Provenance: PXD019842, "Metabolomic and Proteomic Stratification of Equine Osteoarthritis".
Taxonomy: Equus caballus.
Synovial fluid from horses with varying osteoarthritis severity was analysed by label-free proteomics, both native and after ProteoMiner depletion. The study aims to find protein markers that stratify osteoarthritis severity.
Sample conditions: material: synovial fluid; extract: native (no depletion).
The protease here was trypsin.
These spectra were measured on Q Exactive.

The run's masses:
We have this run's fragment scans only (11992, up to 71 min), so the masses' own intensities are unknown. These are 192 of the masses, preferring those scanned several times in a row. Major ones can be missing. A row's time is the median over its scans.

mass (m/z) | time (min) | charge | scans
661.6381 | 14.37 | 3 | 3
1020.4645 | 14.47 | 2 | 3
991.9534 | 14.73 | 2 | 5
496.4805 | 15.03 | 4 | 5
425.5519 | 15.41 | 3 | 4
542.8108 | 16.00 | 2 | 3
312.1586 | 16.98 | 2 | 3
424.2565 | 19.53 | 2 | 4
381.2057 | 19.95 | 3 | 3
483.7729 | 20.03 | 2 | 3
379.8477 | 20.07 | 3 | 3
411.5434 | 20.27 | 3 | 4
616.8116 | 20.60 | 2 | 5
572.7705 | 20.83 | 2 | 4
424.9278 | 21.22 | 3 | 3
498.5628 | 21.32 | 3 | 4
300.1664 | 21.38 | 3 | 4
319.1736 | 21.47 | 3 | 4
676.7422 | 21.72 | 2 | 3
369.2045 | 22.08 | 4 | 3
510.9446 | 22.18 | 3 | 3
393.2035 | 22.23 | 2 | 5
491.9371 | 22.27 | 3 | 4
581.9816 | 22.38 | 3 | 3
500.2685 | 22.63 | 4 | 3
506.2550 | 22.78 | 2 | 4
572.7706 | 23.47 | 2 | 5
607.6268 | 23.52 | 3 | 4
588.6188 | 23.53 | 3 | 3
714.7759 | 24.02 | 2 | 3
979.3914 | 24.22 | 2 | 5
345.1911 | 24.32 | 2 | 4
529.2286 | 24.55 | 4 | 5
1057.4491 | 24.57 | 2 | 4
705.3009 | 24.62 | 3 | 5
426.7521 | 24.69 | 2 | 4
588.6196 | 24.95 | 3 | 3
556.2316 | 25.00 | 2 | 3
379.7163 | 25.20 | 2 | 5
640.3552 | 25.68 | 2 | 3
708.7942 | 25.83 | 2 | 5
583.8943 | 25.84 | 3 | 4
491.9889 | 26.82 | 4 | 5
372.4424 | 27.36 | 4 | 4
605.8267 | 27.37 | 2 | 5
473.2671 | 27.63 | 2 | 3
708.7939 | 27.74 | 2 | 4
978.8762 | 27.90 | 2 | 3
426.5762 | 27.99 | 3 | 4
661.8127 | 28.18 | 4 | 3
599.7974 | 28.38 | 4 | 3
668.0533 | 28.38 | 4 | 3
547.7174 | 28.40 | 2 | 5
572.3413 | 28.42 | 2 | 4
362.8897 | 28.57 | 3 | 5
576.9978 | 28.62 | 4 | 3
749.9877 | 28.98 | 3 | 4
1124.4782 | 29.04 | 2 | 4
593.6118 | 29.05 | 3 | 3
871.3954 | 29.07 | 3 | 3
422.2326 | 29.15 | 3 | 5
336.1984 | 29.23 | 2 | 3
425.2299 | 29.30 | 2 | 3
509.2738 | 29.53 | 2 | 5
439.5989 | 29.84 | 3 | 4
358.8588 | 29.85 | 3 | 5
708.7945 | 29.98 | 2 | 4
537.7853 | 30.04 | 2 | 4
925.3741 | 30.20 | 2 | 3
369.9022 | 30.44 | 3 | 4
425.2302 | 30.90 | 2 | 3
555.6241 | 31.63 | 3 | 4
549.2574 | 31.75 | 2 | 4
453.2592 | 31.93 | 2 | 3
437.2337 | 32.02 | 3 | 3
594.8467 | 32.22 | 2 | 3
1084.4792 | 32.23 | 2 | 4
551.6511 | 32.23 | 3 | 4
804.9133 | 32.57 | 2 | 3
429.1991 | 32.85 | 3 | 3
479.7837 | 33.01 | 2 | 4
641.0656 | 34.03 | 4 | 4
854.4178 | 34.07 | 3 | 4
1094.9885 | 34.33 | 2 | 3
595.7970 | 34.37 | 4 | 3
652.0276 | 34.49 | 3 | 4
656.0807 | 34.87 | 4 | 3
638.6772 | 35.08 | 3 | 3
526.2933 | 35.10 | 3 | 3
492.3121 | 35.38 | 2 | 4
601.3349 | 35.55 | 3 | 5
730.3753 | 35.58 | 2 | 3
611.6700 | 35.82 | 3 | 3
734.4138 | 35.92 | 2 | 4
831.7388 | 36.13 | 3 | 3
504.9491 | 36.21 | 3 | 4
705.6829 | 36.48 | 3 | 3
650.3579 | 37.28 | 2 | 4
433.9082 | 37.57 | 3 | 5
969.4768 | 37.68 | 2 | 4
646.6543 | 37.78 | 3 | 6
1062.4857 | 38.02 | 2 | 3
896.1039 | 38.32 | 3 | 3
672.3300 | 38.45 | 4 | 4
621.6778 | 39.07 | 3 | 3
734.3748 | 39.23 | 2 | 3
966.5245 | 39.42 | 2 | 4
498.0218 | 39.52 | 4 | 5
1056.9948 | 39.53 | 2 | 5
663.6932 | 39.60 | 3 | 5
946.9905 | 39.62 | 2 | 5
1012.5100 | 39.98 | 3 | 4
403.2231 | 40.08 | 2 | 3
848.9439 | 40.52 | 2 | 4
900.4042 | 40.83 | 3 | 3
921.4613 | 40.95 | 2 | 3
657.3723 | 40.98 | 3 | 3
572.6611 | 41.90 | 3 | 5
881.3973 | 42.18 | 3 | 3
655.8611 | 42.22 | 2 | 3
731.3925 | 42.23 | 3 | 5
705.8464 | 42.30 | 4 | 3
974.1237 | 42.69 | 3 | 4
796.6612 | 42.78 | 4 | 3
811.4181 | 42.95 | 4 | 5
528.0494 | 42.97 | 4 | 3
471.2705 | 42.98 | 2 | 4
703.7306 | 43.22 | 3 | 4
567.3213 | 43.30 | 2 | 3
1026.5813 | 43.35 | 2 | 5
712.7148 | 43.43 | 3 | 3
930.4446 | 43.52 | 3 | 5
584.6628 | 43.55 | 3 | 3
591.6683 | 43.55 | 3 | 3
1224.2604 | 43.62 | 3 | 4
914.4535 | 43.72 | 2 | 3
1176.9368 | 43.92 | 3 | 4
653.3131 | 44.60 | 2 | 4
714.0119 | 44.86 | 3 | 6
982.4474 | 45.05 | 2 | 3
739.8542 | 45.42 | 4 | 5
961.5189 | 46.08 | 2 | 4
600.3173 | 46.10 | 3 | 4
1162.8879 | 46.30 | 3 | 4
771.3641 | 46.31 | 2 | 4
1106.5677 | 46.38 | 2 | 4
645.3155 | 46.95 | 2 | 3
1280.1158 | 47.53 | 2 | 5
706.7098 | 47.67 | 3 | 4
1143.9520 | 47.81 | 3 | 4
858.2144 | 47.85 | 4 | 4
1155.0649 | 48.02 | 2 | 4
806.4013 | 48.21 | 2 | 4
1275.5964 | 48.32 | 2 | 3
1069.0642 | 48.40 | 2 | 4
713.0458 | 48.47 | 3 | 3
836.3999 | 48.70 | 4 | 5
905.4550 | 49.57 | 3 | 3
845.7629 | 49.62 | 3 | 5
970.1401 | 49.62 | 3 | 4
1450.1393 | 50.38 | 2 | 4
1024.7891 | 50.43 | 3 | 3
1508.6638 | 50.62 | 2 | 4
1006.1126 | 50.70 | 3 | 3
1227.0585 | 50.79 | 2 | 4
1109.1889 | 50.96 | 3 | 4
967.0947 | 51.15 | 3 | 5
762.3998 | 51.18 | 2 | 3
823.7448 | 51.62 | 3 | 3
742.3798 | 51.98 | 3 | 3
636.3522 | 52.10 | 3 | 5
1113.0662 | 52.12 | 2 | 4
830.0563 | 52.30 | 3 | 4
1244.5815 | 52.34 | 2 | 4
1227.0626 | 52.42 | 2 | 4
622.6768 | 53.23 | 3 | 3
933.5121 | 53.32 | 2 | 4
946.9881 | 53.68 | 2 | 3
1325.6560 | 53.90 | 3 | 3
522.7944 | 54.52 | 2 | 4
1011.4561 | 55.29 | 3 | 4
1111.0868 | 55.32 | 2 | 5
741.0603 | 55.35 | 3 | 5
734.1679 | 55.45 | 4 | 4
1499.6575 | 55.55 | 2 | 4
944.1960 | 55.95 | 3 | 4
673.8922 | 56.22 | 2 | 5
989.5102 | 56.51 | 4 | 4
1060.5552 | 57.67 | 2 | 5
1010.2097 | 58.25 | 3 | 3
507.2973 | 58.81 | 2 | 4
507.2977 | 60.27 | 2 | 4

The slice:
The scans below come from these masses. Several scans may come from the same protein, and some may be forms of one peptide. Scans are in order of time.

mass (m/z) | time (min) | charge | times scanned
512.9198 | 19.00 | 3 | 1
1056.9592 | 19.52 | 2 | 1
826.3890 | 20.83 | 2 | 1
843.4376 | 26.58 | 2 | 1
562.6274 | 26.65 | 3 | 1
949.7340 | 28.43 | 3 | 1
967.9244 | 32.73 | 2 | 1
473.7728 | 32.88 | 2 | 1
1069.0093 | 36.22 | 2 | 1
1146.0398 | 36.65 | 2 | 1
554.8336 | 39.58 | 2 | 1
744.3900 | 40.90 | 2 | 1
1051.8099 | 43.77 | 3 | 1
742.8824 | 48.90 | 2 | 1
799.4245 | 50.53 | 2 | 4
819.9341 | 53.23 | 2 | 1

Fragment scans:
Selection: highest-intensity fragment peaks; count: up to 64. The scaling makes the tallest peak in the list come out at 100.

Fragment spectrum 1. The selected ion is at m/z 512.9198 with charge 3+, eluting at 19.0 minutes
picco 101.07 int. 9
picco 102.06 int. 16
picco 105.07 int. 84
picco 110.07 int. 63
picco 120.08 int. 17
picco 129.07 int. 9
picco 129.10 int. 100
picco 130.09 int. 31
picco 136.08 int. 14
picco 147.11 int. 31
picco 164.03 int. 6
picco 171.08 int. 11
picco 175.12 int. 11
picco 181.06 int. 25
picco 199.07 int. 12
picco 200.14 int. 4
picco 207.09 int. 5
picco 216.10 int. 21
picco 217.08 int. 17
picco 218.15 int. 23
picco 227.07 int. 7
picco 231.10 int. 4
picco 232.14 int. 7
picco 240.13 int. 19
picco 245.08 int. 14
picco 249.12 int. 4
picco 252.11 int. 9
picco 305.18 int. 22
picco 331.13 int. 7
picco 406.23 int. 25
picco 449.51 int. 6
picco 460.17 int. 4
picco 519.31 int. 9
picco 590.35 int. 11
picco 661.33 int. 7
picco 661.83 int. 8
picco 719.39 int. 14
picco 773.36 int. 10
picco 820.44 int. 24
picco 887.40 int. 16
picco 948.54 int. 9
Matched peaks: 129.10: y1-H2O; 130.09: y1-NH3; 147.11: y1; 406.23: y4; 820.44: y8; 218.15: y2; 305.18: y3; 216.10: b2; 102.06: immonium E; 719.39: y7; 199.07: b2-NH3; 590.35: y6; 519.31: y5; 948.54: y9; 101.07: immonium Q; 661.83: y12^2 iso1; 661.33: y12^2; 331.13: b3; 460.17: b4; 200.14: y2-H2O
Top candidate: SQDEEKTEALTSAK
Conf.: confident, 99%
Lower-ranked matches: -
Protein: Gelsolin (GSN, Q28372)

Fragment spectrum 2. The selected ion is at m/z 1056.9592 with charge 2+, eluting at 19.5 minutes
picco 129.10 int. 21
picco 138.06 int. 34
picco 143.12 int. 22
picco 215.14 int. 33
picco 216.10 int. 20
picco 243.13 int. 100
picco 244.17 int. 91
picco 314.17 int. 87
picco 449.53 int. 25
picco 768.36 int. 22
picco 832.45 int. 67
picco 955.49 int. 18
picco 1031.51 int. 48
Matched peaks: 243.13: b2; 244.17: y2; 314.17: b3; 215.14: a2; 768.36: y8; 129.10: y1-H2O; 216.10: int. SQ
Top candidate: LEAVSQSSDMHC[Carbamidomethyl]GHGDSAPK
Conf.: tentative, 60%
Lower-ranked matches: -
Protein: Adenylyl cyclase-associated protein (A0A9L0R5P4), if the peptide is right

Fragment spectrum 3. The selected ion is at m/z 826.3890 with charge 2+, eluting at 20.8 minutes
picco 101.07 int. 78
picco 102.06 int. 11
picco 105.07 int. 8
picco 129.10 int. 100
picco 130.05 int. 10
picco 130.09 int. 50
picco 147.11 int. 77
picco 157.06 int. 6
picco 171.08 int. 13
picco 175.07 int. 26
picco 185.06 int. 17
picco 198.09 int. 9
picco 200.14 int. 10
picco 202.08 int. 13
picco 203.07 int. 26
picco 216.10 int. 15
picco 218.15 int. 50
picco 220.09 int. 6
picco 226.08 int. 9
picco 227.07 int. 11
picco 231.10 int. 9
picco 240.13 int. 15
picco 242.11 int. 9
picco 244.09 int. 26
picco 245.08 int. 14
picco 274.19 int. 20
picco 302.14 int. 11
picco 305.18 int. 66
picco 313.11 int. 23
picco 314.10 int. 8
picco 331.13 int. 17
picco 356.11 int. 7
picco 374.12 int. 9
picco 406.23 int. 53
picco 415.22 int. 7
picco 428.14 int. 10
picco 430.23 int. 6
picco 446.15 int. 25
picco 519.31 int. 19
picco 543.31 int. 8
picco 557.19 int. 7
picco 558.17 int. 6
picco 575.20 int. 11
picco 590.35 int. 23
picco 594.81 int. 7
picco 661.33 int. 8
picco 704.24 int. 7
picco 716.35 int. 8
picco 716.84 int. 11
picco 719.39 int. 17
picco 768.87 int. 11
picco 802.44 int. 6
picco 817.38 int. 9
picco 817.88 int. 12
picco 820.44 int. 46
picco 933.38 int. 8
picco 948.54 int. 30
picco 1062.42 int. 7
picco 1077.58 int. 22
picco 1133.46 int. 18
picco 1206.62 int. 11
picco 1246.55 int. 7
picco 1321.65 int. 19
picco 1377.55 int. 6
Relative to scan 1, the neutral mass is about 115.03 Da heavier. The peaks in common include scan 1's y3, y4, y5, y6, y7, y8, y9 and y12^2. Moved by the same mass: scan 1's b2 to 331.13 (b3 here), b3 to 446.15 (b4 here), b4 to 575.20 (b5 here).
Matched peaks: 129.10: y1-H2O; 101.07: immonium Q; 147.11: y1; 305.18: y3; 406.23: y4; 130.09: y1-NH3; 218.15: y2; 820.44: y8; 948.54: y9; 175.07: a2; 203.07: b2; 244.09: int. QD; 446.15: b4; 313.11: b3-H2O; 590.35: y6; 1077.58: y10; 519.31: y5; 1321.65: y12; 1133.46: b10; 719.39: y7; 185.06: b2-H2O; 331.13: b3; 216.10: int. SQ; 245.08: int. DE; 817.88: prec-NH3^2; 768.87: y14^2; 227.07: int. DE-H2O; 575.20: b5; 102.06: immonium E; 1206.62: y11; 302.14: int. TEA; 716.84: y13-NH3^2; 428.14: b4-H2O; 200.14: y2-H2O; 231.10: int. TE; 817.38: prec-H2O^2; 374.12: int. DEE; 198.09: int. SQ-H2O; 716.35: y13-H2O^2; 661.33: y12^2; 314.10: b3-NH3; 933.38: b8; 1062.42: b9; 356.11: int. DEE-H2O; 415.22: int. TEAL; 704.24: b6; 594.81: y11-H2O^2; 557.19: b5-H2O; 1246.55: b11; 802.44: y8-H2O; 558.17: b5-NH3; 430.23: int. KTEA
Top candidate: DSQDEEKTEALTSAK
Conf.: confident, 99%
Lower-ranked matches: -
Protein: Gelsolin (GSN, Q28372)

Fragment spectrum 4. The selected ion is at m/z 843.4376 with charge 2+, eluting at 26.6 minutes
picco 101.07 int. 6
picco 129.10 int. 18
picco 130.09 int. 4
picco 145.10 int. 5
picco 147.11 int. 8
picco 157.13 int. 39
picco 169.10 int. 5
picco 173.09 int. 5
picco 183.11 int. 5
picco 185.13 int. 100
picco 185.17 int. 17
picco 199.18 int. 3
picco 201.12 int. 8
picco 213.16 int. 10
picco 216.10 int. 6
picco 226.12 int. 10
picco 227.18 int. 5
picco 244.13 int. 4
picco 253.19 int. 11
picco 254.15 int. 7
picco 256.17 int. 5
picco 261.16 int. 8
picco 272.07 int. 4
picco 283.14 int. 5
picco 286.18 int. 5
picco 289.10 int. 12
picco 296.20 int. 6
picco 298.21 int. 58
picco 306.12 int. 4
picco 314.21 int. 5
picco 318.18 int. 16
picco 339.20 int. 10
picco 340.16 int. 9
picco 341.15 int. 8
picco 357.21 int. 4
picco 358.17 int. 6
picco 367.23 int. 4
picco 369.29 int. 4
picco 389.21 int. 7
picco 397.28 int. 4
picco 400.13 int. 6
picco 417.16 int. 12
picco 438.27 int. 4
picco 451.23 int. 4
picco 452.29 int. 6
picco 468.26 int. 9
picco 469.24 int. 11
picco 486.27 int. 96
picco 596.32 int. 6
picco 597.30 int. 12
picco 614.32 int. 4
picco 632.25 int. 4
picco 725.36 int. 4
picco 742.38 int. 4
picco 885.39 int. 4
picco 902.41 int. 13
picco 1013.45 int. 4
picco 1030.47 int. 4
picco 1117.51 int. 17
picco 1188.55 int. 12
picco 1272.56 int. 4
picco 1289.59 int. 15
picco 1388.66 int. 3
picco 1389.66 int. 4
Matched peaks: 185.13: b2; 486.27: y5; 298.21: b3; 157.13: a2; 129.10: y1-H2O; 185.17: int. LV-CO; 1117.51: y10; 318.18: y3; 1289.59: y12; 902.41: y8; 289.10: int. QC[Carbamidomethyl]; 417.16: int. QC[Carbamidomethyl]Q; 597.30: y6-NH3; 1188.55: y11; 469.24: y5-NH3; 226.12: int. QP; 213.16: int. LV; 340.16: int. PAGN; 147.11: y1; 201.12: int. VT; 261.16: y2; 389.21: y4; 101.07: immonium Q; 296.20: int. LVT-H2O; 216.10: int. SQ; 173.09: int. TA; 169.10: int. PA; 145.10: int. TA-CO; 183.11: int. VT-H2O; 227.18: int. LL; 314.21: int. LVT; 397.28: b4; 614.32: y6; 1013.45: y9-NH3; 742.38: y7; 1030.47: y9; 244.13: y2-NH3; 885.39: y8-NH3; 369.29: a4; 725.36: y7-NH3; 1389.66: y13 iso1; 130.09: y1-NH3; 1272.56: y12-NH3; 199.18: int. LL-CO; 1388.66: y13
Top candidate: ALLVTASQC[Carbamidomethyl]QQPAGNK
Conf.: confident, 99%
Lower-ranked matches: -
Protein: Adenylyl cyclase-associated protein (A0A9L0R5P4)

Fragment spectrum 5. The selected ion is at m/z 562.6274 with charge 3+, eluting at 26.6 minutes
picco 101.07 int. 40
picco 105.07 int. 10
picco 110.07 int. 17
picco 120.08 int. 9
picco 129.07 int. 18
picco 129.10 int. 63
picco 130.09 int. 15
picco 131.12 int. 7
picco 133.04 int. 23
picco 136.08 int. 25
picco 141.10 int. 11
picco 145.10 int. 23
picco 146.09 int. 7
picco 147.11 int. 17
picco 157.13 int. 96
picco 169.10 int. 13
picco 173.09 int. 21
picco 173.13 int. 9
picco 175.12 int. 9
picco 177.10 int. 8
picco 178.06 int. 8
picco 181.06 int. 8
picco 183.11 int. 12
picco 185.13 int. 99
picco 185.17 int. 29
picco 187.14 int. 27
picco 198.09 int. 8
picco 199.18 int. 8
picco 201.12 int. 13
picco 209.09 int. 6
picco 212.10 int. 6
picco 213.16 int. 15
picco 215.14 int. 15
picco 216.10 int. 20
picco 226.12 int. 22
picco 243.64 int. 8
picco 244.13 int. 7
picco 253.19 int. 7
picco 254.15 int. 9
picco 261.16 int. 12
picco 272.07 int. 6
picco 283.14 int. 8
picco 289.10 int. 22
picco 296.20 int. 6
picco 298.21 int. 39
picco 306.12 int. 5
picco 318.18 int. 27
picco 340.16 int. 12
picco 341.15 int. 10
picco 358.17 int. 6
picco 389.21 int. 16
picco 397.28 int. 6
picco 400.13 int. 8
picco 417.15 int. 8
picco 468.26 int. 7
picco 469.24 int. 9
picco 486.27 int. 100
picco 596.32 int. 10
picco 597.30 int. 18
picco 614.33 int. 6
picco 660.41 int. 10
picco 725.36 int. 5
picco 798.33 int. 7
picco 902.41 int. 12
Same neutral mass as scan 4, in a different charge state and at about the same time. The peaks in common include scan 4's b4, y1, y2, y3, y4, y5, y6 and y8.
Matched peaks: 486.27: y5; 185.13: b2; 157.13: a2; 129.10: y1-H2O; 101.07: immonium Q; 298.21: b3; 185.17: int. LV-CO; 318.18: y3; 133.04: immonium C(cam); 145.10: int. TA-CO; 226.12: int. QP; 289.10: int. QC[Carbamidomethyl]; 173.09: int. TA; 216.10: int. SQ; 129.07: int. AG; 597.30: y6-NH3; 147.11: y1; 389.21: y4; 130.09: y1-NH3; 213.16: int. LV; 169.10: int. PA; 201.12: int. VT; 261.16: y2; 340.16: int. PAGN; 902.41: y8; 183.11: int. VT-H2O; 141.10: int. PA-CO; 173.13: int. VT-CO; 469.24: y5-NH3; 417.15: int. QC[Carbamidomethyl]Q; 243.64: y5^2; 198.09: int. SQ-H2O; 244.13: y2-NH3; 397.28: b4; 614.33: y6; 725.36: y7-NH3
Top candidate: ALLVTASQC[Carbamidomethyl]QQPAGNK
Conf.: confident, 99%
Lower-ranked matches: -
Protein: Adenylyl cyclase-associated protein (A0A9L0R5P4)

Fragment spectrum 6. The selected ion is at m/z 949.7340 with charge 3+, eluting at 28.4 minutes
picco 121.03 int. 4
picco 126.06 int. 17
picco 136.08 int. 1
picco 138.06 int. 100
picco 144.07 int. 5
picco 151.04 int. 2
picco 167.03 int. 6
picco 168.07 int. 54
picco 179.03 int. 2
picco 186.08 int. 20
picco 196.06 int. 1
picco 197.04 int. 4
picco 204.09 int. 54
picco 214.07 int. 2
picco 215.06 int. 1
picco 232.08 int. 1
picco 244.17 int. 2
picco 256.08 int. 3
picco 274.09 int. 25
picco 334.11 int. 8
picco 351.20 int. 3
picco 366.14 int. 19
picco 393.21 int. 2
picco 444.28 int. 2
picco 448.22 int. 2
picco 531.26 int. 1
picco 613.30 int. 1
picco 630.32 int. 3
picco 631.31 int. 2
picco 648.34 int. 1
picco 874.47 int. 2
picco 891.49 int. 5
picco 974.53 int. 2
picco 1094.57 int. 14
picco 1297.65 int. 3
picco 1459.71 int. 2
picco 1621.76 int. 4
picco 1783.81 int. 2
Matched peaks: 138.06: ox HexNAc fragment; 168.07: ox HexNAc-2H2O; 204.09: ox HexNAc; 274.09: ox NeuAc-H2O; 186.08: ox HexNAc-H2O; 366.14: ox HexHexNAc; 1094.57: Y1; 144.07: ox HexNAc fragment; 891.49: Y0; 1621.76: Y4; 630.32: b6-H2O; 1297.65: Y2; 1459.71: Y3; 244.17: y2; 444.28: y4; 1783.81: Y5; 631.31: b6-NH3; 448.22: b4; 136.08: immonium Y; 648.34: b6
Top candidate: YANVSLPK carrying about 1955 Da of N-glycan of unsettled composition, taking the precursor as the M+1 isotope peak
Conf.: fairly confident, 90%
Lower-ranked matches: -
Protein: Serpin family A member 1 (SERPINA1, F7CYP1)

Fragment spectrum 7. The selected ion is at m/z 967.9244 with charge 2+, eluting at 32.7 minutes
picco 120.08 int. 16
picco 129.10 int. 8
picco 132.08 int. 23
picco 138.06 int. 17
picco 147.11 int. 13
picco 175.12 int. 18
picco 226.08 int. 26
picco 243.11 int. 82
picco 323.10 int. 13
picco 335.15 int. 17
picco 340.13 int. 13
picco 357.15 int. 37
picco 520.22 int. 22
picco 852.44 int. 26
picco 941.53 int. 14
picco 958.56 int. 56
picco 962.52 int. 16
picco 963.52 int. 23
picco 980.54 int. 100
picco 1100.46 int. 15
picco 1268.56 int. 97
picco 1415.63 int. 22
Matched peaks: 1268.56: y11; 243.11: b2; 357.15: b3; 226.08: b2-NH3; 1415.63: y12; 520.22: b4; 175.12: y1; 335.15: y2; 120.08: immonium F; 1100.46: y9; 340.13: b3-NH3
Top candidate: NQNYFPAGSTVEYEC[Carbamidomethyl]R
Conf.: fairly confident, 90%
Lower-ranked matches: -
Protein: Sushi domain-containing protein (F6XBQ7)

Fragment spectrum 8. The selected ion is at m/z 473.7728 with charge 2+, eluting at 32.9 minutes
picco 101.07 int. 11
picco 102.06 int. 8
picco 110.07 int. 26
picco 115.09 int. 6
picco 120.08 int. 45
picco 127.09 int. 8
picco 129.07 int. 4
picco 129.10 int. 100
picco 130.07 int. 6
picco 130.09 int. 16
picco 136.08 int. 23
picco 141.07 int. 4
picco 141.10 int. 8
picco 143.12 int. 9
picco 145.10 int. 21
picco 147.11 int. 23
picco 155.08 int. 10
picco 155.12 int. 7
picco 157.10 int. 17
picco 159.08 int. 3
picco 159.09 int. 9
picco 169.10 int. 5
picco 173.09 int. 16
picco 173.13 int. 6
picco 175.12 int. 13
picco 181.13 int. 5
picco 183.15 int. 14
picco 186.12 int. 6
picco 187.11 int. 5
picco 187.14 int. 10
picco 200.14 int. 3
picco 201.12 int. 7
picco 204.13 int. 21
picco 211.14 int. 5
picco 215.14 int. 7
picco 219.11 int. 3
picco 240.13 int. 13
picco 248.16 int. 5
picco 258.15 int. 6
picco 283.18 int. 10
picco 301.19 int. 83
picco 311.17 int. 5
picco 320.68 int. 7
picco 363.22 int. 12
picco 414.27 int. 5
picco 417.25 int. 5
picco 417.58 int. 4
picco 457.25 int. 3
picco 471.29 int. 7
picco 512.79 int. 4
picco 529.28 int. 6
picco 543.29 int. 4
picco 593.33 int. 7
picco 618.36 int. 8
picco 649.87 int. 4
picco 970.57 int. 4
Matched peaks: 129.10: a2; 301.19: y3; 120.08: immonium F; 147.11: y1; 204.13: y2; 145.10: int. TA-CO; 157.10: b2; 130.09: y1-NH3; 173.09: int. TA; 183.15: int. LP-CO; 240.13: b3-H2O; 283.18: y3-H2O; 155.08: int. PG; 618.36: y6; 127.09: int. PG-CO; 201.12: int. VT; 471.29: y5; 258.15: b3; 186.12: y2-H2O; 173.13: int. VT-CO; 311.17: b4-H2O; 414.27: y4; 187.11: y2-NH3; 211.14: int. LP; 219.11: int. AF
Top candidate: GVTAFGLPGK
Conf.: confident, 99%
Lower-ranked matches: -
Protein: Granzyme A (GZMA, F6TIE2)

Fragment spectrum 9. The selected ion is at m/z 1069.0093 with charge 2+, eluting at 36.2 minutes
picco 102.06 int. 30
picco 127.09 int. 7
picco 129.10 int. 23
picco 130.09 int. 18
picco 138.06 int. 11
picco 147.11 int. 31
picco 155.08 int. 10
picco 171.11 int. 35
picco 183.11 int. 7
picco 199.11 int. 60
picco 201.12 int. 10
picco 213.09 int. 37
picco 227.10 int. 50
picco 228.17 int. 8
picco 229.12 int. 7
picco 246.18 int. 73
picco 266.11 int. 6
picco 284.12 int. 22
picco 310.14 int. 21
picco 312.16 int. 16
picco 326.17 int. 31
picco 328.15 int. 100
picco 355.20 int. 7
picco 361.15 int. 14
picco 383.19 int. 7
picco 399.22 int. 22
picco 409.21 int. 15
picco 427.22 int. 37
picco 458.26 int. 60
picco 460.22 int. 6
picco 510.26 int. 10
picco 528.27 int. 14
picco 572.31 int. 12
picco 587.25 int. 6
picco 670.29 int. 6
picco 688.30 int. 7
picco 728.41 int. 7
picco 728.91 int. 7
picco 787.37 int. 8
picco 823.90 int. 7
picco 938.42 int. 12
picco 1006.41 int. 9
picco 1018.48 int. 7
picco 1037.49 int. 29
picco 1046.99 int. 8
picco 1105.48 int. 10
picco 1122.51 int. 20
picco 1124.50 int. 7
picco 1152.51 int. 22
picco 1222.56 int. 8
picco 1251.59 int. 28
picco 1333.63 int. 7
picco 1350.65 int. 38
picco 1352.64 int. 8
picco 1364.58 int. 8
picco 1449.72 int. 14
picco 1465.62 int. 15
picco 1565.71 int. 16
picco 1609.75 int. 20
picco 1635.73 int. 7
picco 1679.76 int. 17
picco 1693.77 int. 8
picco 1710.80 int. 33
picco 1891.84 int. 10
Matched peaks: 328.15: b3; 246.18: y2; 199.11: b2; 458.26: y4; 227.10: int. PE; 1350.65: y12; 427.22: b4; 213.09: int. PD; 171.11: a2; 1710.80: y15; 326.17: int. PEV; 147.11: y1; 102.06: immonium E; 1251.59: y11; 129.10: y1-H2O; 399.22: a4; 1152.51: y10; 310.14: b3-H2O; 1609.75: y14; 1122.51: b10; 130.09: y1-NH3; 1679.76: b15; 312.16: int. PDV; 1565.71: b14; 409.21: b4-H2O; 361.15: int. VTC[Carbamidomethyl]; 528.27: b5; 1449.72: y13; 572.31: y5; 1891.84: b17; 201.12: int. VT; 510.26: b5-H2O; 228.17: y2-H2O; 787.37: b7; 1693.77: y15-NH3; 688.30: b6; 183.11: int. VT-H2O; 1018.48: y18^2; 1333.63: y12-NH3; 229.12: int. EV; 587.25: int. PEVTC[Carbamidomethyl]; 460.22: int. VTC[Carbamidomethyl]V; 670.29: b6-H2O
Top candidate: TPEVTC[Carbamidomethyl]VVVDVSQENPDVK, carrying a sodium ion in place of a proton (+21.982 Da) at an undetermined site
Conf.: fairly confident, 90%
Lower-ranked matches: -
Protein: Immunoglobulin heavy constant mu (IGHM, A0A3Q2I9S7)

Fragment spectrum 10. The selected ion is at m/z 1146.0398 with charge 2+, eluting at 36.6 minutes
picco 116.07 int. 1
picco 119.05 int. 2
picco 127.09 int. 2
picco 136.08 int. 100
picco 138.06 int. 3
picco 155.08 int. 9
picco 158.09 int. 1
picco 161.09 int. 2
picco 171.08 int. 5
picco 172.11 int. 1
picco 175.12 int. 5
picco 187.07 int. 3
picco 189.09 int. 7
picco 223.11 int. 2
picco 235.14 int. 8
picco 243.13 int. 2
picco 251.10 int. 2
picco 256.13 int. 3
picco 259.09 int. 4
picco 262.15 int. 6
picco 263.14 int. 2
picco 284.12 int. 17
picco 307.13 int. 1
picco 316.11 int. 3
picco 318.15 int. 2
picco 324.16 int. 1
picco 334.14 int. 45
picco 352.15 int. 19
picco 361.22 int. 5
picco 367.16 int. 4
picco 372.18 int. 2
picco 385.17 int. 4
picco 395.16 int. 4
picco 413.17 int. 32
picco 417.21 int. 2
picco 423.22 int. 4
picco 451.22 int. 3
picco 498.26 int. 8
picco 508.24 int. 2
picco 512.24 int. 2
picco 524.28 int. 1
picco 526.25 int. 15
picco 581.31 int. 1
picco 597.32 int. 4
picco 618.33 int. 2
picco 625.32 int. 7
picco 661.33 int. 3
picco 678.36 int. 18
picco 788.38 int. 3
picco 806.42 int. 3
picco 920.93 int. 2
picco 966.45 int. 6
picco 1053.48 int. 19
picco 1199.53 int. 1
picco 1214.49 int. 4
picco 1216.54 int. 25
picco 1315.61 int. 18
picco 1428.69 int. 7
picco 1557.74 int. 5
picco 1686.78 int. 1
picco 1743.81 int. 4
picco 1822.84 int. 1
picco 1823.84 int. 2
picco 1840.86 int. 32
Matched peaks: 136.08: immonium Y; 334.14: b3-H2O; 413.17: int. PGEE; 1840.86: y16; 1216.54: y10; 1053.48: y9; 352.15: b3; 678.36: y6; 1315.61: y11; 284.12: int. PGE; 526.25: int. PGEEI; 155.08: int. PG; 235.14: int. YV-CO; 625.32: int. PGEEIV; 189.09: b2; 1428.69: y12; 966.45: y8; 262.15: y2; 175.12: y1; 1557.74: y13; 171.08: b2-H2O; 361.22: y3; 423.22: a4; 259.09: int. EE; 1743.81: y15; 661.33: y6-NH3; 806.42: y7; 187.07: int. GE; 316.11: int. GEE; 451.22: b4; 318.15: int. PGY; 251.10: int. SY; 161.09: a2; 417.21: int. YVPG; 920.93: y16^2; 263.14: int. YV; 1823.84: y16-NH3; 243.13: int. EI; 223.11: int. SY-CO; 372.18: int. EEI; 127.09: int. PG-CO; 1686.78: y14; 524.28: y4; 581.31: y5; 1822.84: y16-H2O; 158.09: y1-NH3; 324.16: a3
Top candidate: TSYVPGEEIVYSC[Carbamidomethyl]QPGYVSR
Conf.: confident, 99%
Lower-ranked matches: -
Protein: Beta-2-glycoprotein 1 (APOH, F6Z041)

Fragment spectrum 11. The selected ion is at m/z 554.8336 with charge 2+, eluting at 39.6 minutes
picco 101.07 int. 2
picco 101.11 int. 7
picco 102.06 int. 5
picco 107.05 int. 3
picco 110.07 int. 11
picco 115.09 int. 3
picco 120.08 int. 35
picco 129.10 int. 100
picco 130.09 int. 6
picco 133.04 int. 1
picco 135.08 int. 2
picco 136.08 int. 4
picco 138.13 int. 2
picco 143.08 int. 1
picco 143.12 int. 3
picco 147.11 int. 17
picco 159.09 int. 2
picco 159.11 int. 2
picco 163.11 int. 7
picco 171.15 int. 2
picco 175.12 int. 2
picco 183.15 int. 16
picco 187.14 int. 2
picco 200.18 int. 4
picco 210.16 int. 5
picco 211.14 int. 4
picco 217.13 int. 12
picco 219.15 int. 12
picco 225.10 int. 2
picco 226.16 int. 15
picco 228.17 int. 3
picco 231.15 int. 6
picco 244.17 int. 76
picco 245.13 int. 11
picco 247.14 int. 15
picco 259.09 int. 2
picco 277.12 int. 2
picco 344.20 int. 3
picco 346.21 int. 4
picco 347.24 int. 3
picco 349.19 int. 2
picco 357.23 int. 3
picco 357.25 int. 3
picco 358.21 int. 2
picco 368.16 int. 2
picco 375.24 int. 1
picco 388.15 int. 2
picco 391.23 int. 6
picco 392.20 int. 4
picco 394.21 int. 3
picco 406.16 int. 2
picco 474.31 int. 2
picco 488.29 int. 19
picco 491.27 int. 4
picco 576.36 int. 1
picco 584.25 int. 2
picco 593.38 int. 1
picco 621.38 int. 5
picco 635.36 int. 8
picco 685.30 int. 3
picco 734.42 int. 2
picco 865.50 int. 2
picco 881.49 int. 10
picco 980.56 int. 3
Matched peaks: 129.10: y1-H2O; 244.17: y2; 120.08: immonium F; 488.29: y4; 147.11: y1; 247.14: int. VF; 226.16: y2-H2O; 217.13: int. FP-CO; 219.15: int. VF-CO; 245.13: int. FP; 881.49: y7; 635.36: y5; 101.11: a1; 130.09: y1-NH3; 391.23: y3; 621.38: b5; 210.16: b2-H2O; 491.27: int. FVFP; 392.20: int. FPF; 211.14: b2-NH3; 200.18: a2; 346.21: int. VFV; 228.17: b2; 344.20: int. VFP; 980.56: y8; 394.21: int. FVF; 347.24: a3; 357.23: b3-H2O; 734.42: y6; 474.31: b4; 358.21: b3-NH3; 865.50: b7; 593.38: a5; 375.24: b3
Top candidate: KVFVFPFPK
Conf.: confident, 99%
Lower-ranked matches: -
Protein: Fetuin B (FETUB, F6RRV1)

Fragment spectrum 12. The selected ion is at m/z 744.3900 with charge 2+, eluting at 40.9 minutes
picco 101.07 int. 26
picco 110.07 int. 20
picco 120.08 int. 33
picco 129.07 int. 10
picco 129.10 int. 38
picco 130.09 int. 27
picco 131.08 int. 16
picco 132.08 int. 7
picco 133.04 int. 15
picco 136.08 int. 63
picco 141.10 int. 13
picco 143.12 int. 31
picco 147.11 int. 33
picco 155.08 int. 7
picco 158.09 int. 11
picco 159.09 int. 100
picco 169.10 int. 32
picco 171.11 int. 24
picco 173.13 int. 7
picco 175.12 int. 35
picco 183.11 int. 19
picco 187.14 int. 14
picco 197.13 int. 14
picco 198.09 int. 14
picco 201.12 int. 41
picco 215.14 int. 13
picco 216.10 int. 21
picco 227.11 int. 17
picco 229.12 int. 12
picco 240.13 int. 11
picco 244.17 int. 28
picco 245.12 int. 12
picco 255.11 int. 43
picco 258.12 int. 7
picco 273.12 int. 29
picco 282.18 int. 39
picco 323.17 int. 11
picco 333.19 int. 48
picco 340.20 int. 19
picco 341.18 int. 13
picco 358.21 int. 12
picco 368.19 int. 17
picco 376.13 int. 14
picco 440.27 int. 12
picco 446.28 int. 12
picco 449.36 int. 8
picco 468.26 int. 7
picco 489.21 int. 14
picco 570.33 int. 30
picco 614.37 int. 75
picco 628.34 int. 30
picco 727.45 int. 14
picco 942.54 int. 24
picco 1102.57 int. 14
Matched peaks: 159.09: immonium W; 614.37: y5; 333.19: y2; 255.11: b4-H2O; 282.18: int. LPA; 129.10: y1-H2O; 147.11: y1; 273.12: b4; 130.09: y1-NH3; 101.07: immonium Q; 942.54: y8; 216.10: int. GGT; 368.19: b5-H2O; 133.04: immonium C(cam); 1102.57: y9; 376.13: int. C[Carbamidomethyl]SQ; 489.21: int. LC[Carbamidomethyl]SQ; 727.45: y6; 198.09: int. GGT-H2O; 446.28: y3; 245.12: a4; 468.26: int. PALW
Top candidate: GGGTLC[Carbamidomethyl]SQLPALWK
Conf.: confident, 98%
Lower-ranked matches: -
Protein: Deoxyribonuclease-2-alpha (DNASE2, F7BNI3)

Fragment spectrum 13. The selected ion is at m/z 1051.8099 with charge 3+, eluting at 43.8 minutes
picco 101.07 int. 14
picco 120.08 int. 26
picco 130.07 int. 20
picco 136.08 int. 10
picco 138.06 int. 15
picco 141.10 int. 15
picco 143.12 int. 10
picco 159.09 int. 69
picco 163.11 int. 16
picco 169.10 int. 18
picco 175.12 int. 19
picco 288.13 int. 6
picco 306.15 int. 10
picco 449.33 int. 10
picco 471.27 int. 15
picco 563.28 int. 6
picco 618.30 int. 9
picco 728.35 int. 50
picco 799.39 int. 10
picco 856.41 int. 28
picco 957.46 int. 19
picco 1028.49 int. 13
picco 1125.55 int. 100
Matched peaks: 1125.55: y11; 159.09: immonium W; 728.35: y6; 856.41: y8; 120.08: immonium F; 175.12: y1; 957.46: y9; 169.10: int. PA; 141.10: int. PA-CO; 471.27: y4; 101.07: immonium Q; 1028.49: y10; 799.39: y7; 306.15: b3; 618.30: y12-H2O^2; 563.28: y11^2; 288.13: b3-H2O
Top candidate: GFTWTTGDQDTAFTNWAQPATGAPC[Carbamidomethyl]PAQR
Conf.: fairly confident, 90%
Lower-ranked matches: -
Protein: Endosialin (CD248, A0A3Q2HA78)

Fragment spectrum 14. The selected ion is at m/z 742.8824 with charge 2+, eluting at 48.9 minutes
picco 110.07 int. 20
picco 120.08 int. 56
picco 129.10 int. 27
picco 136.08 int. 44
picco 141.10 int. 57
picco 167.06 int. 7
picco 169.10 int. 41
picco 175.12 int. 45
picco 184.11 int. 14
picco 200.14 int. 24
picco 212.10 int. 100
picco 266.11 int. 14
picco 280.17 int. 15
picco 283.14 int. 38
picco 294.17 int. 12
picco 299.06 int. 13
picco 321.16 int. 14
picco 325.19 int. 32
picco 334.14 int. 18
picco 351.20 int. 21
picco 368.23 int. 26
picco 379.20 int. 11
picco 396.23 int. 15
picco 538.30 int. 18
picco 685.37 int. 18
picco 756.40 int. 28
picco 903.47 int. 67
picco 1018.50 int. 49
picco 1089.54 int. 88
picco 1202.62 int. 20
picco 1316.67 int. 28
Matched peaks: 212.10: int. PN; 1089.54: y9; 903.47: y7; 141.10: a2; 120.08: immonium F; 1018.50: y8; 175.12: y1; 136.08: immonium Y; 169.10: b2; 283.14: b3; 325.19: int. PNL; 1316.67: y11; 756.40: y6; 368.23: a4; 1202.62: y10; 334.14: int. ADF; 685.37: y5; 538.30: y4; 396.23: b4; 321.16: y2-NH3; 266.11: b3-NH3; 184.11: int. PN-CO; 379.20: b4-NH3
Top candidate: APNLADFAFSLYR
Conf.: confident, 99%
Lower-ranked matches: -
Protein: Serpin family A member 1 (SERPINA1, F7CYP1)

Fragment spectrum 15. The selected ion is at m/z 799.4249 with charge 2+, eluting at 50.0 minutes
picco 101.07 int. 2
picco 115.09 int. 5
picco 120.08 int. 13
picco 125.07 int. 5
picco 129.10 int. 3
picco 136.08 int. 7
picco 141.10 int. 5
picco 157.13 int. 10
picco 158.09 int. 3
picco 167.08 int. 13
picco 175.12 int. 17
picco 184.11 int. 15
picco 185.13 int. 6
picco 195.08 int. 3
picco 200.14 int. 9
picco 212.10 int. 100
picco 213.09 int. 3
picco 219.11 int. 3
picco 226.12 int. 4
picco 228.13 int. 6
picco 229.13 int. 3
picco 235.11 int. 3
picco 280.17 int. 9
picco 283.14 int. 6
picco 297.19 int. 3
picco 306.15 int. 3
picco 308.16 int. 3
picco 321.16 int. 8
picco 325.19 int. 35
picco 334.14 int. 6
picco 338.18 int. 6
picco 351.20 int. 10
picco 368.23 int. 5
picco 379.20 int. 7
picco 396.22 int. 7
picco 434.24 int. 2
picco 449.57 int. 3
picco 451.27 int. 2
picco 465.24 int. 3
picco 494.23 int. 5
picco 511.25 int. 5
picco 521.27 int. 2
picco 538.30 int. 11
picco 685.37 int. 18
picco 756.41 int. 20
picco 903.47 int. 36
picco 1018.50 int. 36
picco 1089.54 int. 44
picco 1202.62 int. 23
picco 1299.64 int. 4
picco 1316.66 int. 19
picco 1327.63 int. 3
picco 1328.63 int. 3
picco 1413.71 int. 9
Relative to scan 14, this peptide measures about 113.09 Da heavier. Shared peaks include that scan's y4, y5, y6, y7, y8, y9, y10 and y11. Moved by the same mass: scan 14's b3 to 396.22 (b4 here).
Matched peaks: 212.10: int. PN; 1089.54: y9; 903.47: y7; 1018.50: y8; 325.19: int. PNL; 1202.62: y10; 756.41: y6; 1316.66: y11; 685.37: y5; 175.12: y1; 184.11: int. PN-CO; 120.08: immonium F; 538.30: y4; 157.13: a2; 1413.71: y12; 200.14: int. NL-CO; 321.16: y2-NH3; 396.22: b4; 379.20: b4-NH3; 136.08: immonium Y; 338.18: y2; 185.13: b2; 228.13: int. NL; 334.14: int. ADF; 283.14: int. APN; 511.25: int. FSLY; 368.23: a4; 1299.64: y11-NH3; 219.11: int. FA; 235.11: int. FS; 306.15: int. AFS; 158.09: y1-NH3; 451.27: y3; 521.27: y4-NH3; 434.24: y3-NH3
Top candidate: IAPNLADFAFSLYR
Conf.: confident, 99%
Lower-ranked matches: -
Protein: Serpin family A member 1 (SERPINA1, F7CYP1)

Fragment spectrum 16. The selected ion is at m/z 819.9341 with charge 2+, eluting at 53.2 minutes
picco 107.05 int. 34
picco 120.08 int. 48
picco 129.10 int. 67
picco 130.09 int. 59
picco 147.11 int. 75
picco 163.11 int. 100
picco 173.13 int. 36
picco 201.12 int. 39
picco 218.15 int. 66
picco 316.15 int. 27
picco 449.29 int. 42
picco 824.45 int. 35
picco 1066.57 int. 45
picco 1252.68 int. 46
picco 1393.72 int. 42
Matched peaks: 147.11: y1; 129.10: y1-H2O; 218.15: y2; 130.09: y1-NH3; 1252.68: y12; 1066.57: y10; 201.12: b2; 173.13: a2; 824.45: y8; 316.15: b3
Top candidate: LSDASVLEAALESLAK, carrying a sodium ion in place of a proton (+21.982 Da) at an undetermined site
Conf.: tentative, 40%
Lower-ranked matches: -
Protein: Fetuin B (FETUB, F6RRV1), if the peptide is right

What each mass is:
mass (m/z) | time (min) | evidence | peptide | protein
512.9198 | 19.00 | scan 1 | SQDEEKTEALTSAK | GSN
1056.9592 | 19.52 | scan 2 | LEAVSQSSDMHC[Carbamidomethyl]GHGDSAPK (uncertain) | Adenylyl cyclase-associated protein (A0A9L0R5P4), if the peptide is right
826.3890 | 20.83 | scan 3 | DSQDEEKTEALTSAK | GSN
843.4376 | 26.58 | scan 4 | ALLVTASQC[Carbamidomethyl]QQPAGNK | Adenylyl cyclase-associated protein (A0A9L0R5P4)
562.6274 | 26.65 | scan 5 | ALLVTASQC[Carbamidomethyl]QQPAGNK | Adenylyl cyclase-associated protein (A0A9L0R5P4)
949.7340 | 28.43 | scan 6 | YANVSLPK, glycosylated (about 1955 Da of glycan, composition uncertain), taking the precursor as the M+1 isotope peak | SERPINA1
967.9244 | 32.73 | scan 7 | NQNYFPAGSTVEYEC[Carbamidomethyl]R | Sushi domain-containing protein (F6XBQ7)
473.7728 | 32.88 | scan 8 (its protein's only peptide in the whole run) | GVTAFGLPGK | GZMA (rests on one peptide)
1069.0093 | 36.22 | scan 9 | TPEVTC[Carbamidomethyl]VVVDVSQENPDVK with a sodium ion in place of a proton (+21.982 Da); the site is not settled | IGHM
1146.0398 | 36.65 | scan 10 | TSYVPGEEIVYSC[Carbamidomethyl]QPGYVSR | APOH
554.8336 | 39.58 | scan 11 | KVFVFPFPK | FETUB
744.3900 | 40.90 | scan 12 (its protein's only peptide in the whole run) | GGGTLC[Carbamidomethyl]SQLPALWK | DNASE2 (rests on one peptide)
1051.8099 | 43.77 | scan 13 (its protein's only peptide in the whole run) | GFTWTTGDQDTAFTNWAQPATGAPC[Carbamidomethyl]PAQR | CD248 (rests on one peptide)
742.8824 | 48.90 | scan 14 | APNLADFAFSLYR | SERPINA1
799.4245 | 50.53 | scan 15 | IAPNLADFAFSLYR | SERPINA1
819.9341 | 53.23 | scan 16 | LSDASVLEAALESLAK, carrying a sodium ion in place of a proton (+21.982 Da) at an undetermined site (only a guess) | FETUB, if the peptide is right

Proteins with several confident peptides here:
- Scans 1 and 3: 2 peptides of Gelsolin (GSN, Q28372). These scans cover residues 663-677 of its 731 residues.
- Scans 6, 14 and 15: 3 peptides of Serpin family A member 1 (SERPINA1, F7CYP1). These scans cover residues 53-66 and 310-317 of its 421 residues.